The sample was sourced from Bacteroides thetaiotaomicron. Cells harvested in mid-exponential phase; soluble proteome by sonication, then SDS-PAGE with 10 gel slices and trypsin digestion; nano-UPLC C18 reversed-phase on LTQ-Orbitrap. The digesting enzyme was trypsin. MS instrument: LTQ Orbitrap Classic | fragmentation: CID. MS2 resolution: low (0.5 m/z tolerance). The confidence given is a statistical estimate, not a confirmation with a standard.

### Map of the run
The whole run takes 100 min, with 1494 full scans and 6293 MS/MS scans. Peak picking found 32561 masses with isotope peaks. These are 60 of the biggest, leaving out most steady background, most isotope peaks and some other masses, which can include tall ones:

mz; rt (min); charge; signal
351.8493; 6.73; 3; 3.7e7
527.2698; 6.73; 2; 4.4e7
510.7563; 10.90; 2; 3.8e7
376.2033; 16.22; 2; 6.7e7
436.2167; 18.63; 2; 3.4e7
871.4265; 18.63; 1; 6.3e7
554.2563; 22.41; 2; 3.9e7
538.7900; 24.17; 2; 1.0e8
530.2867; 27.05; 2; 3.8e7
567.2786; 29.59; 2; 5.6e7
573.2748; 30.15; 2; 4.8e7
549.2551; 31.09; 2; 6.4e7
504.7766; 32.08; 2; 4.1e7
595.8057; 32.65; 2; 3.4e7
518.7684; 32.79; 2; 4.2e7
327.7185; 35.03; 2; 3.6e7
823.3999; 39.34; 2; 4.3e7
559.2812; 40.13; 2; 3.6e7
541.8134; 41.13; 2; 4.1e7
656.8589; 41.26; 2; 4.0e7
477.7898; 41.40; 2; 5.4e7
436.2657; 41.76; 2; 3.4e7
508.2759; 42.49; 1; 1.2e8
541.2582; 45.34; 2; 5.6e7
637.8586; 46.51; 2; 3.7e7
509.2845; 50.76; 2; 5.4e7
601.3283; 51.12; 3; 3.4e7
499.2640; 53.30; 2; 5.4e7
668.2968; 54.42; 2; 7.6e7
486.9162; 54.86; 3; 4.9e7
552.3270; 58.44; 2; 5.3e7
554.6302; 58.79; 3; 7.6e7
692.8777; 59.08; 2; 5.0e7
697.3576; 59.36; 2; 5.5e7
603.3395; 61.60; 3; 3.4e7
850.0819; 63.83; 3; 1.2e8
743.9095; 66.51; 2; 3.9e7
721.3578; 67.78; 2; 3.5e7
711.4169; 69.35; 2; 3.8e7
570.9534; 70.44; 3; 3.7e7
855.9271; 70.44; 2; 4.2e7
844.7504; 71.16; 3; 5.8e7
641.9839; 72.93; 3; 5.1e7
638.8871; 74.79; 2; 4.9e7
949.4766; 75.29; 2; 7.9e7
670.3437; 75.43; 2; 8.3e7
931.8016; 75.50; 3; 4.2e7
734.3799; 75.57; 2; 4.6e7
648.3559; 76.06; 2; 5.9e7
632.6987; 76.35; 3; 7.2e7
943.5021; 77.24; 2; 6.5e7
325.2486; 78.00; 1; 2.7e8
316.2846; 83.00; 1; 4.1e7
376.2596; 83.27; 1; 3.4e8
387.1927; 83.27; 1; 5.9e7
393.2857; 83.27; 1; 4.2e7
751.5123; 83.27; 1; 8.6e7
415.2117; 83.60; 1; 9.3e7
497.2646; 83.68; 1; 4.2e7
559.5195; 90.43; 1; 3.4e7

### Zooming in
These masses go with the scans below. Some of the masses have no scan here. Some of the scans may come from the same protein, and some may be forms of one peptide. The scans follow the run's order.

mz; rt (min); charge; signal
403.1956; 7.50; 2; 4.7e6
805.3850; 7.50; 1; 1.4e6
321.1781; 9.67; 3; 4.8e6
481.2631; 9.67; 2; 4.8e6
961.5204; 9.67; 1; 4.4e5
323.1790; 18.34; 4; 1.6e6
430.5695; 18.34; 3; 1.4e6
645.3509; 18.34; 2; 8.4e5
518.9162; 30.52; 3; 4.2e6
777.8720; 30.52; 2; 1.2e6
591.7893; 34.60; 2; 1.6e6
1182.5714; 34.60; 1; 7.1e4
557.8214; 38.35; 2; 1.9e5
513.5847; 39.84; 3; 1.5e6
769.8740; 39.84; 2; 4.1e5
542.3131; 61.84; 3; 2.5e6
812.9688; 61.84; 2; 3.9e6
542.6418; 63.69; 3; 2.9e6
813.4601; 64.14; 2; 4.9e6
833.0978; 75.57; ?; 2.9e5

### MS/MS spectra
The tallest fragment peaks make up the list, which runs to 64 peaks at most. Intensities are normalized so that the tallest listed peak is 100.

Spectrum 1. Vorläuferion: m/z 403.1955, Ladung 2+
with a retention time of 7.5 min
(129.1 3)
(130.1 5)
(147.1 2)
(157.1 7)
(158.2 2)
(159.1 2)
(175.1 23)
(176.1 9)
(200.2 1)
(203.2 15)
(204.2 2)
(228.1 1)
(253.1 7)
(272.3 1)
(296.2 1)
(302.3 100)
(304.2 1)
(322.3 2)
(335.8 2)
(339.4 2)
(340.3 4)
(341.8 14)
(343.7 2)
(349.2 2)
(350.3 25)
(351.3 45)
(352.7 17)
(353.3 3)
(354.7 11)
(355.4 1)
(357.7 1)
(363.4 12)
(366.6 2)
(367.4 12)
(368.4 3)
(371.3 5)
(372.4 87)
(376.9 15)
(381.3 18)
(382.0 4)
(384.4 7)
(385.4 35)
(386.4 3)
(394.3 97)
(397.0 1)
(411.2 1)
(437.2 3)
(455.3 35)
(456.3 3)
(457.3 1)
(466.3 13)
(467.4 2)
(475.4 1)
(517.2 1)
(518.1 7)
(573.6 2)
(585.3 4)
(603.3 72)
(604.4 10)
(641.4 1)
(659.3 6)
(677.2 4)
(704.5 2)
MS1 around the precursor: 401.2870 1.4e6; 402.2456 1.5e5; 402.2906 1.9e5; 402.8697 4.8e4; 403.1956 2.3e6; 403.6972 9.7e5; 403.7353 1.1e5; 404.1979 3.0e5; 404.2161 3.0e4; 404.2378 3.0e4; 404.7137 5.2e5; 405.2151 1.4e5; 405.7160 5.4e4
What it could be:
1. TTHDFGK [secure]
From: DUF1573 domain-containing protein (BatF92_19370, A0A0P0FFV4)
Peak labels: 129.1 is y1-18, 130.1 is y1-17, 175.1 is a2, 203.2 is b2, 302.3 is y5^2, 322.3 is b3-18, 340.3 is b3, 351.3 is y3, 352.7 is y6^2, 394.3 is precursor-18^2, 437.2 is b4-18, 455.3 is b4, 456.3 is b4 13C, 466.3 is y4, 467.4 is y4 13C, 603.3 is y5, 604.4 is y5 13C, 659.3 is b6

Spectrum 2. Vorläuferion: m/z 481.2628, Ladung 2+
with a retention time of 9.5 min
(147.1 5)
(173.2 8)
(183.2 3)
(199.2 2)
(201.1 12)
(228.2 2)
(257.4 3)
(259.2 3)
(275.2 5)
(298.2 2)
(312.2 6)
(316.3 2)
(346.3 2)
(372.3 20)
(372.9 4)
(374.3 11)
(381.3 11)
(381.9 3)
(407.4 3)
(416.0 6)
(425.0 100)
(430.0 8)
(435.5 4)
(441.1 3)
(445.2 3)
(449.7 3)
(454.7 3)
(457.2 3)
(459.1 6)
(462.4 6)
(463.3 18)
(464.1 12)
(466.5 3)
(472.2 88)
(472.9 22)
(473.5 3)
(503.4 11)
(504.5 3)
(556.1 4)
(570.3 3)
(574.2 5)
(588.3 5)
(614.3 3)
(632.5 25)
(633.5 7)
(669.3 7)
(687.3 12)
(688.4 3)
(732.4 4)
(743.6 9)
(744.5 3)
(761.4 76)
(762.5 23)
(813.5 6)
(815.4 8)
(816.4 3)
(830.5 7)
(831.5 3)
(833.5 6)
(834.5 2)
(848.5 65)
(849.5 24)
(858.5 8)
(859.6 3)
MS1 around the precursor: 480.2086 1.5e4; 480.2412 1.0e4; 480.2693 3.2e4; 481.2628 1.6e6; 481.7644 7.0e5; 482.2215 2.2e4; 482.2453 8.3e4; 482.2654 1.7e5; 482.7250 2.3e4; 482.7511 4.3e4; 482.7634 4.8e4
What it could be:
1. ISEEEVKK [secure]
From: Heat shock protein Hsp20 (ERS852557_02001, A0A174RZ40)
Peak labels: 147.1 is y1, 173.2 is a2, 183.2 is b2-18, 201.1 is b2, 275.2 is y2, 312.2 is b3-18, 372.3 is y6-18^2, 374.3 is y3, 381.3 is y6^2, 425.0 is y7^2, 459.1 is b4, 472.2 is precursor-18^2, 503.4 is y4, 504.5 is y4 13C, 570.3 is b5-18, 588.3 is b5, 614.3 is y5-18, 632.5 is y5, 633.5 is y5 13C, 669.3 is b6-18, 687.3 is b6, 688.4 is b6 13C, 761.4 is y6, 762.5 is y6 13C, 815.4 is b7, 816.4 is b7 13C, 830.5 is y7-18, 848.5 is y7, 849.5 is y7 13C

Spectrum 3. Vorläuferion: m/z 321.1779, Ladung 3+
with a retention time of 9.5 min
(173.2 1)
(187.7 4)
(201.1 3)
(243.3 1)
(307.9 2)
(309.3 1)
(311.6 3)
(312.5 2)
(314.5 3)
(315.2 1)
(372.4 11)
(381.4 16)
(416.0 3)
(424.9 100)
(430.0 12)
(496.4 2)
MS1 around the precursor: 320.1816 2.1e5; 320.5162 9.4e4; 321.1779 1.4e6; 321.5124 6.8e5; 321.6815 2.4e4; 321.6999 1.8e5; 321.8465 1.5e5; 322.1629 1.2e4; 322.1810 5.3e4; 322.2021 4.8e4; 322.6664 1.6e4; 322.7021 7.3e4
Same neutral mass as scan 2, in a different charge state and at about the same time. Recurring here: that scan's b2, y6^2 and y7^2.
What it could be:
1. ISEEEVKK [probable]
From: Heat shock protein Hsp20 (ERS852557_02001, A0A174RZ40)
Peak labels: 187.7 is y3^2, 201.1 is b2, 372.4 is y6-18^2, 381.4 is y6^2, 424.9 is y7^2

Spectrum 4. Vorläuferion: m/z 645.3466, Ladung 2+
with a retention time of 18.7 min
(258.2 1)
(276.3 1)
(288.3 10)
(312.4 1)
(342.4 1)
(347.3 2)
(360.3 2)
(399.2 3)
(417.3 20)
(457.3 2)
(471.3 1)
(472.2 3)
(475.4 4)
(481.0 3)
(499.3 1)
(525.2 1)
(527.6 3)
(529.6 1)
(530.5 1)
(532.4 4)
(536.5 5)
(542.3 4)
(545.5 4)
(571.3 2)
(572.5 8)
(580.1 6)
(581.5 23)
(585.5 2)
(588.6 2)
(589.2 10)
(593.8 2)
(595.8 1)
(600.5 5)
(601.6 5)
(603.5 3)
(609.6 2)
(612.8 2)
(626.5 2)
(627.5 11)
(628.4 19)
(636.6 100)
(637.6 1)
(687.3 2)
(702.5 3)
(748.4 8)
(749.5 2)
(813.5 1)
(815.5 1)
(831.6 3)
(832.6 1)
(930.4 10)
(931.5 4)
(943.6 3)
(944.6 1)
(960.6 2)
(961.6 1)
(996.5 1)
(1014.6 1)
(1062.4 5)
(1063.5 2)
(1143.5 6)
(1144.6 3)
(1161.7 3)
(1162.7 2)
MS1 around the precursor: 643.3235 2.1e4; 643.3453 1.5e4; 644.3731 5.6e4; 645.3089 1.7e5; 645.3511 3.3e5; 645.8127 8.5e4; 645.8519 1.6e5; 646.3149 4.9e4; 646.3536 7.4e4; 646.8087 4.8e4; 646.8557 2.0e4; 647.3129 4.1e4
Relative to scan 2, the neutral mass is about 328.17 Da heavier. Moved by the same mass: scan 2's b7 to 1143.5 (b10 here), y1 to 475.4 (y4 here), y2 to 603.5 (y5 here), y3 to 702.5 (y6 here), y4 to 831.6 (y7 here).
What it could be:
1. ISEEEVKKAEK [probable]
From: Heat shock protein Hsp20 (ERS852557_02001, A0A174RZ40)
Peak labels: 347.3 is y3, 457.3 is y4-18, 475.4 is y4, 481.0 is y8^2, 545.5 is y9^2, 589.2 is y10^2, 603.5 is y5, 636.6 is precursor-18^2, 702.5 is y6, 831.6 is y7, 832.6 is y7 13C, 1143.5 is b10, 1144.6 is b10 13C

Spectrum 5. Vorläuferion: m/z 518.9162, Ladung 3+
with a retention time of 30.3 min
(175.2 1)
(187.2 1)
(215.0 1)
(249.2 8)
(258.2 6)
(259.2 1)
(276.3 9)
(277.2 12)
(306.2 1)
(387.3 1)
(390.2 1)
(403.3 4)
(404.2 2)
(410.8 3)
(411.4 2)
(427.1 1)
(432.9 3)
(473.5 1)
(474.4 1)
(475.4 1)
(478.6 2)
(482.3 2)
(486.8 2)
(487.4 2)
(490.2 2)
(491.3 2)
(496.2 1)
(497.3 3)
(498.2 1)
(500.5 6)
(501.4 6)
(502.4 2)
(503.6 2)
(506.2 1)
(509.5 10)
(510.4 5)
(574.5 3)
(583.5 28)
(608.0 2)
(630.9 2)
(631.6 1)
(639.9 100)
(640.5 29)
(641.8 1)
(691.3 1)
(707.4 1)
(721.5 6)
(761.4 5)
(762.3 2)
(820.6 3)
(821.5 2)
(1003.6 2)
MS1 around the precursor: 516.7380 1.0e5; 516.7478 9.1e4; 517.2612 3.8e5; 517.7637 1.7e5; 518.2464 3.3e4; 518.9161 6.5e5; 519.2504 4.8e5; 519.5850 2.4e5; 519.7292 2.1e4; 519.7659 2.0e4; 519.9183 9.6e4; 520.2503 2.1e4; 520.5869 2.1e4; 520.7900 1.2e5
What it could be:
1. LYIEGDM(ox)TPKDEK [secure]
From: DUF1573 domain-containing protein (BatF92_19370, A0A0P0FFV4)
Peak labels: 249.2 is a2, 258.2 is y2-18, 276.3 is y2, 277.2 is b2, 410.8 is b7-18^2, 432.9 is y7^2, 490.2 is y8^2, 509.5 is b9-18^2 or y9-18^2, 583.5 is y10^2, 630.9 is y11-18^2, 639.9 is y11^2, 640.5 is b11^2, 721.5 is y12^2

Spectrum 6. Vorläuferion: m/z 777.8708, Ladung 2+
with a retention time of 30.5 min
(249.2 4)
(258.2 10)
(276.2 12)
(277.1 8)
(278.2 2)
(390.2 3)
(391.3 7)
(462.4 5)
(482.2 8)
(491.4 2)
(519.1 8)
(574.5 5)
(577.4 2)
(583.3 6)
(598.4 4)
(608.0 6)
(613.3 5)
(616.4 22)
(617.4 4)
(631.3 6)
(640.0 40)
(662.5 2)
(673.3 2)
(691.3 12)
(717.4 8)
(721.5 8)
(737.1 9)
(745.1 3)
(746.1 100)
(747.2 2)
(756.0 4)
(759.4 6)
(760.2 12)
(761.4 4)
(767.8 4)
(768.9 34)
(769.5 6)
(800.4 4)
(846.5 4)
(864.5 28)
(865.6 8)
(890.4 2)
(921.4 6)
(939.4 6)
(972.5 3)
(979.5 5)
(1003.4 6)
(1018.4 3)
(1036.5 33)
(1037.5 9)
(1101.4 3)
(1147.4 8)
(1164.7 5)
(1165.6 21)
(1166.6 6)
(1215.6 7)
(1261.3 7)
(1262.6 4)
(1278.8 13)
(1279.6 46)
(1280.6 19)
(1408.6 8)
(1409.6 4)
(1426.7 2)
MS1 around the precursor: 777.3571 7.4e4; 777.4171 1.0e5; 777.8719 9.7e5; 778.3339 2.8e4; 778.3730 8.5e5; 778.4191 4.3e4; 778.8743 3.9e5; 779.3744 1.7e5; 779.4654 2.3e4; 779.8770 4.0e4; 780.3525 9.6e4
Same neutral mass as scan 5, in a different charge state and at about the same time. The peaks in common include that scan's y2, y11^2 and y12^2.
What it could be:
1. LYIEGDM(ox)TPKDEK [secure]
From: DUF1573 domain-containing protein (BatF92_19370, A0A0P0FFV4)
Peak labels: 249.2 is a2, 258.2 is y2-18, 276.2 is y2, 390.2 is b3, 391.3 is y3, 491.4 is a4, 519.1 is y4 or b4, 598.4 is y5-18, 616.4 is y5, 617.4 is y5 13C, 640.0 is y11^2, 673.3 is b6-18, 691.3 is b6, 717.4 is y6, 721.5 is y12^2, 768.9 is precursor-18^2, 846.5 is y7-18, 864.5 is y7, 865.6 is y7 13C, 921.4 is b8-18, 939.4 is b8, 979.5 is y8, 1036.5 is y9, 1037.5 is y9 13C, 1147.4 is y10-18 or b10-17, 1164.7 is b10, 1165.6 is y10, 1166.6 is y10 13C, 1262.6 is b11-17, 1278.8 is y11, 1279.6 is b11, 1280.6 is b11 13C, 1408.6 is b12, 1409.6 is b12 13C

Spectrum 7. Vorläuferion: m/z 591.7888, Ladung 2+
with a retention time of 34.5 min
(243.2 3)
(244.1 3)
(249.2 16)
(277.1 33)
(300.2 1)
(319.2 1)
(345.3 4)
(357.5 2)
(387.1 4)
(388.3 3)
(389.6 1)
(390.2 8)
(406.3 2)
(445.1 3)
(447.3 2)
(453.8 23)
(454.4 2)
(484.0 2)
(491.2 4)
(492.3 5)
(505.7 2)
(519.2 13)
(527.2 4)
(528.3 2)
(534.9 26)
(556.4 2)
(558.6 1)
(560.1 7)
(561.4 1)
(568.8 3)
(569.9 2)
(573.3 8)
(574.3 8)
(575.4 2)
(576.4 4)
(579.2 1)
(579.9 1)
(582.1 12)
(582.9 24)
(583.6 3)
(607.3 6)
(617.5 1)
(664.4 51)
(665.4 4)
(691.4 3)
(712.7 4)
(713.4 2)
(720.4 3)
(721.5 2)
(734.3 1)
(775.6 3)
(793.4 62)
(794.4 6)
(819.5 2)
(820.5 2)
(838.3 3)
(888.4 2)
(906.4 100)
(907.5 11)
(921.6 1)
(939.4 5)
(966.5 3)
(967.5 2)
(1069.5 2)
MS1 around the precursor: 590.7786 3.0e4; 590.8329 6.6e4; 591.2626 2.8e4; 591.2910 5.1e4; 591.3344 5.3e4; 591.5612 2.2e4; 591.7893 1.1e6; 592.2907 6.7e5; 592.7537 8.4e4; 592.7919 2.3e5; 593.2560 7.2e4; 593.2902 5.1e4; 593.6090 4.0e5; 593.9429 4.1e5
Compared with scan 6, the neutral mass is about 372.16 Da lighter. Recurring here: scan 6's b3, b6 and b8. Moved by the same mass: that scan's y5 to 244.1 (y2 here), y6 to 345.3 (y3 here), y7 to 492.3 (y4 here), y8 to 607.3 (y5 here), y9 to 664.4 (y6 here).
What it could be:
1. LYIEGDM(ox)TPK [secure]
From: DUF1573 domain-containing protein (BatF92_19370, A0A0P0FFV4)
Peak labels: 244.1 is y2, 249.2 is a2, 277.1 is b2, 345.3 is y3, 390.2 is b3, 453.8 is y8^2, 491.2 is a4, 492.3 is y4, 519.2 is b4, 576.4 is b5, 582.9 is precursor-18^2, 607.3 is y5, 664.4 is y6, 665.4 is y6 13C, 691.4 is b6, 793.4 is y7, 794.4 is y7 13C, 906.4 is y8, 907.5 is y8 13C, 939.4 is b8, 1069.5 is y9

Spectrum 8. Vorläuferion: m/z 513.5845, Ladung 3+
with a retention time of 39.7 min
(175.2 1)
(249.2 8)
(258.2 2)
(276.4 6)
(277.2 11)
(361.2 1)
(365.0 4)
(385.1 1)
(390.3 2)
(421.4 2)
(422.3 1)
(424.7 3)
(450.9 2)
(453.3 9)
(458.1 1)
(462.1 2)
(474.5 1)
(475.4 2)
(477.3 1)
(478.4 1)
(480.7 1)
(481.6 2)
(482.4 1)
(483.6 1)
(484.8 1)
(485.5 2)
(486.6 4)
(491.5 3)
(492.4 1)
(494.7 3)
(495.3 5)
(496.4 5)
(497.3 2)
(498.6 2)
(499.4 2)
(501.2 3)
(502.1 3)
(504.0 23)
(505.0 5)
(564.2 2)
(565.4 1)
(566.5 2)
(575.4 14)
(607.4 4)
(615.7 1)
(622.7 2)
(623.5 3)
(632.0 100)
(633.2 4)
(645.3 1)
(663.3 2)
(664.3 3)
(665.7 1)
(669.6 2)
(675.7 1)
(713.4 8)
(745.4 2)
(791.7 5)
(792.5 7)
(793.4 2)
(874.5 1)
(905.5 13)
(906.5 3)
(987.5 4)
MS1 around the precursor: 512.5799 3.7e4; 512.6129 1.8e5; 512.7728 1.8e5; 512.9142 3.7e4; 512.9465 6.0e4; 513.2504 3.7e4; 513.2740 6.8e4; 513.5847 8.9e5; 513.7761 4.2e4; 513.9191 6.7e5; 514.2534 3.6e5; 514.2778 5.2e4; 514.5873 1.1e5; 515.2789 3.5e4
Against scan 5, this peptide measures about 16.00 Da lighter. Recurring here: scan 5's b2 and y2. Shifted by that mass, divided by the ion's charge: scan 5's y7^2 to 424.7, y10^2 to 575.4, y11^2 to 632.0, y12^2 to 713.4.
What it could be:
1. LYIEGDMTPKDEK [secure]
From: DUF1573 domain-containing protein (BatF92_19370, A0A0P0FFV4)
Peak labels: 249.2 is a2, 258.2 is y2-18, 276.4 is y2, 277.2 is b2, 424.7 is y7^2, 453.3 is b8-18^2, 575.4 is y10^2, 632.0 is y11^2, 713.4 is y12^2, 905.5 is b8-18, 906.5 is b8-18 13C

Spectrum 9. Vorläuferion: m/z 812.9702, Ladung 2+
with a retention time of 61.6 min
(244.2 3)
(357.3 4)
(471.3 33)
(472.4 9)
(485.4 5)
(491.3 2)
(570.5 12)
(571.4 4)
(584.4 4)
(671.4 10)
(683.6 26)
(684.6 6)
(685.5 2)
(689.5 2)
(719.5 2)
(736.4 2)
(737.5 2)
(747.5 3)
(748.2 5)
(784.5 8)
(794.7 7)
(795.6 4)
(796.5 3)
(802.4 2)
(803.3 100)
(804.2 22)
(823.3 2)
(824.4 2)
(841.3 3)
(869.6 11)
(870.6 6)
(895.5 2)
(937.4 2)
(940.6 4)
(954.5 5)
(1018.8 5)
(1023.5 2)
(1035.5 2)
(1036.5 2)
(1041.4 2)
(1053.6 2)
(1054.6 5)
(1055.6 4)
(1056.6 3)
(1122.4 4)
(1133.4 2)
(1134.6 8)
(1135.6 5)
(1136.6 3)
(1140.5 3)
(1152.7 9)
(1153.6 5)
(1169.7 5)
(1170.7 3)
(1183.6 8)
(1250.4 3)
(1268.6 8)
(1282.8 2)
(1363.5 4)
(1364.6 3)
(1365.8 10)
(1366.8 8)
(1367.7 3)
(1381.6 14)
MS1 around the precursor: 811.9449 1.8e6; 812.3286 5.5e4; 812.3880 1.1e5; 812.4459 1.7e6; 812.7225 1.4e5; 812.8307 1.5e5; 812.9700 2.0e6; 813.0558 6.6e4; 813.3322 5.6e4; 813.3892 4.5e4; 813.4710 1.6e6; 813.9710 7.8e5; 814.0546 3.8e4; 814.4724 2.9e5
What it could be:
1. ISAAVENGVLSVQLPK [secure]
From: Heat shock protein Hsp20 (ERS852557_02001, A0A174RZ40)
Peak labels: 357.3 is y3, 485.4 is y4, 584.4 is y5, 671.4 is y6, 784.5 is y7, 823.3 is b9-18, 841.3 is b9, 937.4 is b10-17, 940.6 is y9, 954.5 is b10, 1023.5 is b11-18, 1041.4 is b11, 1054.6 is y10, 1140.5 is b12, 1183.6 is y11, 1268.6 is b13, 1282.8 is y12, 1381.6 is b14

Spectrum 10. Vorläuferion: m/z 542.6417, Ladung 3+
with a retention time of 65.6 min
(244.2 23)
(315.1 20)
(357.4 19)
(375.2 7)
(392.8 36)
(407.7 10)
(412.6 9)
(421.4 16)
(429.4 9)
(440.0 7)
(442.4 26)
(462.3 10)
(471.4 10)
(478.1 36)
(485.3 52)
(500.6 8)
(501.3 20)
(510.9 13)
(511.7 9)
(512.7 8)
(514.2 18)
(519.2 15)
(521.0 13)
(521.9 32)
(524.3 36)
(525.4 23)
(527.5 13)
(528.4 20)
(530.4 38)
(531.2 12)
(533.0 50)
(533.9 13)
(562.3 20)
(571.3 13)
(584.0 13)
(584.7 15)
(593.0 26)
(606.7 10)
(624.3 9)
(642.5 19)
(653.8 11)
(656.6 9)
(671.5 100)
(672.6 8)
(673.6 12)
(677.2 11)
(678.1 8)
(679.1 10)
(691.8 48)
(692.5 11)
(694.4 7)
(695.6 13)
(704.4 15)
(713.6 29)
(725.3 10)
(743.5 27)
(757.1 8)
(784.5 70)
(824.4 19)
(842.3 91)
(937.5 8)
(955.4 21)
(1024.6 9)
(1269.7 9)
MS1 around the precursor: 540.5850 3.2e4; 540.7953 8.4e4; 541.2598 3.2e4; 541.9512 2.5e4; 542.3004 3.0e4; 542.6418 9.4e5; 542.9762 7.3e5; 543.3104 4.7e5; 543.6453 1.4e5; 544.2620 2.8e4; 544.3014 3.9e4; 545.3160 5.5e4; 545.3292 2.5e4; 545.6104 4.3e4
Relative to scan 9, this peptide measures about 0.98 Da heavier. The peaks in common include scan 9's y3, y4, y6 and y7.
What it could be:
1. ISAAVEN(deam)GVLSVQLPK [probable]
From: Heat shock protein Hsp20 (ERS852557_02001, A0A174RZ40)
Peak labels: 244.2 is y2, 357.4 is y3, 392.8 is y7^2, 442.4 is b5 or y8^2, 478.1 is b10^2, 485.3 is y4, 521.9 is b11^2, 528.4 is y10^2, 571.3 is b6 or b12^2, 593.0 is y11^2, 642.5 is y12^2, 671.5 is y6, 672.6 is y6 13C, 691.8 is b14^2, 713.6 is y14^2, 743.5 is b8, 757.1 is y15^2, 784.5 is y7, 842.3 is b9, 937.5 is b10-18, 955.4 is b10, 1024.6 is b11-18, 1269.7 is b13

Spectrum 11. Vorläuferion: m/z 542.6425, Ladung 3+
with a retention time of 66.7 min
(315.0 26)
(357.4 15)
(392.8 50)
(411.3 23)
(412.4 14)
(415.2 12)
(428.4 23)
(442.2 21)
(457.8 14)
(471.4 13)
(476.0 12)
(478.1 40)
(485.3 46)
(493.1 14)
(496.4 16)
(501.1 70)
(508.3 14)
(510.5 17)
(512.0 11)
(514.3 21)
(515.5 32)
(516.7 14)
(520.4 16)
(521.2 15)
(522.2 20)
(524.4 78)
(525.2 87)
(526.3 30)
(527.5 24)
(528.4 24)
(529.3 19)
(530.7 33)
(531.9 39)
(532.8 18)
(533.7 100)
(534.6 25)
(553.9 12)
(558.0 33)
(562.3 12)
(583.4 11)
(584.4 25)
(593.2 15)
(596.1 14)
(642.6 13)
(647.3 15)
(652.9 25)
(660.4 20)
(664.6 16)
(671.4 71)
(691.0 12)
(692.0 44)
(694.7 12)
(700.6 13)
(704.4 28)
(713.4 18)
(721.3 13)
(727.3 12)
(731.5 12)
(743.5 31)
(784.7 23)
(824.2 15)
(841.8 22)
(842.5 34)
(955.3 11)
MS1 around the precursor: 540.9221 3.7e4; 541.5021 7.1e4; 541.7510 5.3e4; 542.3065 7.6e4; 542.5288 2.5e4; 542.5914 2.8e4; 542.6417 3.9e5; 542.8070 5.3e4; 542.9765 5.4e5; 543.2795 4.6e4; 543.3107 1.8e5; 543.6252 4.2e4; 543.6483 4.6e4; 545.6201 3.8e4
Same precursor as scan 10. Recurring here: scan 10's b10^2, b14^2, y4, y6, y7, y7^2, y12^2 and y14^2.
What it could be:
1. ISAAVEN(deam)GVLSVQLPK [probable]
From: Heat shock protein Hsp20 (ERS852557_02001, A0A174RZ40)
Peak labels: 392.8 is y7^2, 442.2 is b5, 478.1 is b10^2, 485.3 is y4, 584.4 is y5, 642.6 is y12^2, 671.4 is y6, 692.0 is b14^2, 713.4 is y14^2, 743.5 is b8, 784.7 is y7, 842.5 is b9

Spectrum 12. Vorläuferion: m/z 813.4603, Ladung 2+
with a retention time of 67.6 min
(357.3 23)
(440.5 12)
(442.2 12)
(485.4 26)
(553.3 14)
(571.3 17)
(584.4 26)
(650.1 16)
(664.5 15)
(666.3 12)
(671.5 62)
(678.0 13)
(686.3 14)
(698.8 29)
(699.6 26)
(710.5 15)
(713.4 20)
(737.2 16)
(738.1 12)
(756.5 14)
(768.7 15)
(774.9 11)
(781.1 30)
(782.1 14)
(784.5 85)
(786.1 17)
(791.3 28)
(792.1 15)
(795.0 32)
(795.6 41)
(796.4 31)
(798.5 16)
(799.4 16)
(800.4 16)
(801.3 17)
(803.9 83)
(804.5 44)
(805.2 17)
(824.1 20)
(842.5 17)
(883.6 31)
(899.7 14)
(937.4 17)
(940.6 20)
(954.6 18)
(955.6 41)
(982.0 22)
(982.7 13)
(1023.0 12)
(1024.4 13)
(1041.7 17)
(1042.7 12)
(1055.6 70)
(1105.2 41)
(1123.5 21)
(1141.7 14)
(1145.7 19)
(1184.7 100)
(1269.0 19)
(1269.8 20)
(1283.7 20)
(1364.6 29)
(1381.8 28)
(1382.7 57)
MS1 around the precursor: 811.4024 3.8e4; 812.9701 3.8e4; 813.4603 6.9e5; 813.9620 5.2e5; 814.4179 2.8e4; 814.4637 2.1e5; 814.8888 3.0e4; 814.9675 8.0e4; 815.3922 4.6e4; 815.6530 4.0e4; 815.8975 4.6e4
Same neutral mass as scan 11, in a different charge state. Recurring here: scan 11's b9, y4, y5, y6, y7 and y14^2.
What it could be:
1. ISAAVEN(deam)GVLSVQLPK [secure]
From: Heat shock protein Hsp20 (ERS852557_02001, A0A174RZ40)
Peak labels: 357.3 is y3, 485.4 is y4, 553.3 is b6-18, 571.3 is b6, 584.4 is y5, 671.5 is y6, 678.0 is y13^2, 686.3 is b7, 713.4 is y14^2, 784.5 is y7, 804.5 is precursor-18^2, 842.5 is b9, 883.6 is y8, 940.6 is y9, 955.6 is b10, 1055.6 is y10, 1123.5 is b12-18, 1141.7 is b12, 1184.7 is y11, 1269.8 is b13, 1283.7 is y12, 1382.7 is b14

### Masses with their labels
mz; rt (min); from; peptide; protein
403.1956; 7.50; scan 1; TTHDFGK; DUF1573 domain-containing protein (A0A0P0FFV4)
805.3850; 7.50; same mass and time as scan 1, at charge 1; TTHDFGK; DUF1573 domain-containing protein (A0A0P0FFV4)
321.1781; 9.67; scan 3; ISEEEVKK; Heat shock protein Hsp20 (A0A174RZ40)
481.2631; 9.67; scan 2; ISEEEVKK; Heat shock protein Hsp20 (A0A174RZ40)
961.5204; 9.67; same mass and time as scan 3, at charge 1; ISEEEVKK; Heat shock protein Hsp20 (A0A174RZ40)
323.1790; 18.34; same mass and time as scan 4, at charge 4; ISEEEVKKAEK; Heat shock protein Hsp20 (A0A174RZ40)
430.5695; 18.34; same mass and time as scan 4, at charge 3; ISEEEVKKAEK; Heat shock protein Hsp20 (A0A174RZ40)
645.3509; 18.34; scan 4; ISEEEVKKAEK; Heat shock protein Hsp20 (A0A174RZ40)
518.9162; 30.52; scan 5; LYIEGDM(ox)TPKDEK; DUF1573 domain-containing protein (A0A0P0FFV4)
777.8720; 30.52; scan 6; LYIEGDM(ox)TPKDEK; DUF1573 domain-containing protein (A0A0P0FFV4)
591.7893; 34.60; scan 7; LYIEGDM(ox)TPK; DUF1573 domain-containing protein (A0A0P0FFV4)
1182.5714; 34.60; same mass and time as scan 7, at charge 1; LYIEGDM(ox)TPK; DUF1573 domain-containing protein (A0A0P0FFV4)
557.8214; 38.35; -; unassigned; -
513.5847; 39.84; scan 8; LYIEGDMTPKDEK; DUF1573 domain-containing protein (A0A0P0FFV4)
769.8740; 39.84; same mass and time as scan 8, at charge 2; LYIEGDMTPKDEK; DUF1573 domain-containing protein (A0A0P0FFV4)
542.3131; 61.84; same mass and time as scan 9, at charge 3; ISAAVENGVLSVQLPK; Heat shock protein Hsp20 (A0A174RZ40)
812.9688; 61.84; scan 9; ISAAVENGVLSVQLPK; Heat shock protein Hsp20 (A0A174RZ40)
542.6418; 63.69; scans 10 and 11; ISAAVEN(deam)GVLSVQLPK; Heat shock protein Hsp20 (A0A174RZ40)
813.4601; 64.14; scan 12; ISAAVEN(deam)GVLSVQLPK; Heat shock protein Hsp20 (A0A174RZ40)
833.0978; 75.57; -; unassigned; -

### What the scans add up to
- Scans 1, 5, 6, 7 and 8: 3 peptides of DUF1573 domain-containing protein (BatF92_19370, A0A0P0FFV4). These scans cover residues 31-37 and 119-131 of its 131 residues.
- Scans 2, 3, 4, 9, 10, 11 and 12: 3 peptides of Heat shock protein Hsp20 (ERS852557_02001, A0A174RZ40). These scans cover residues 111-137 of its 142 residues.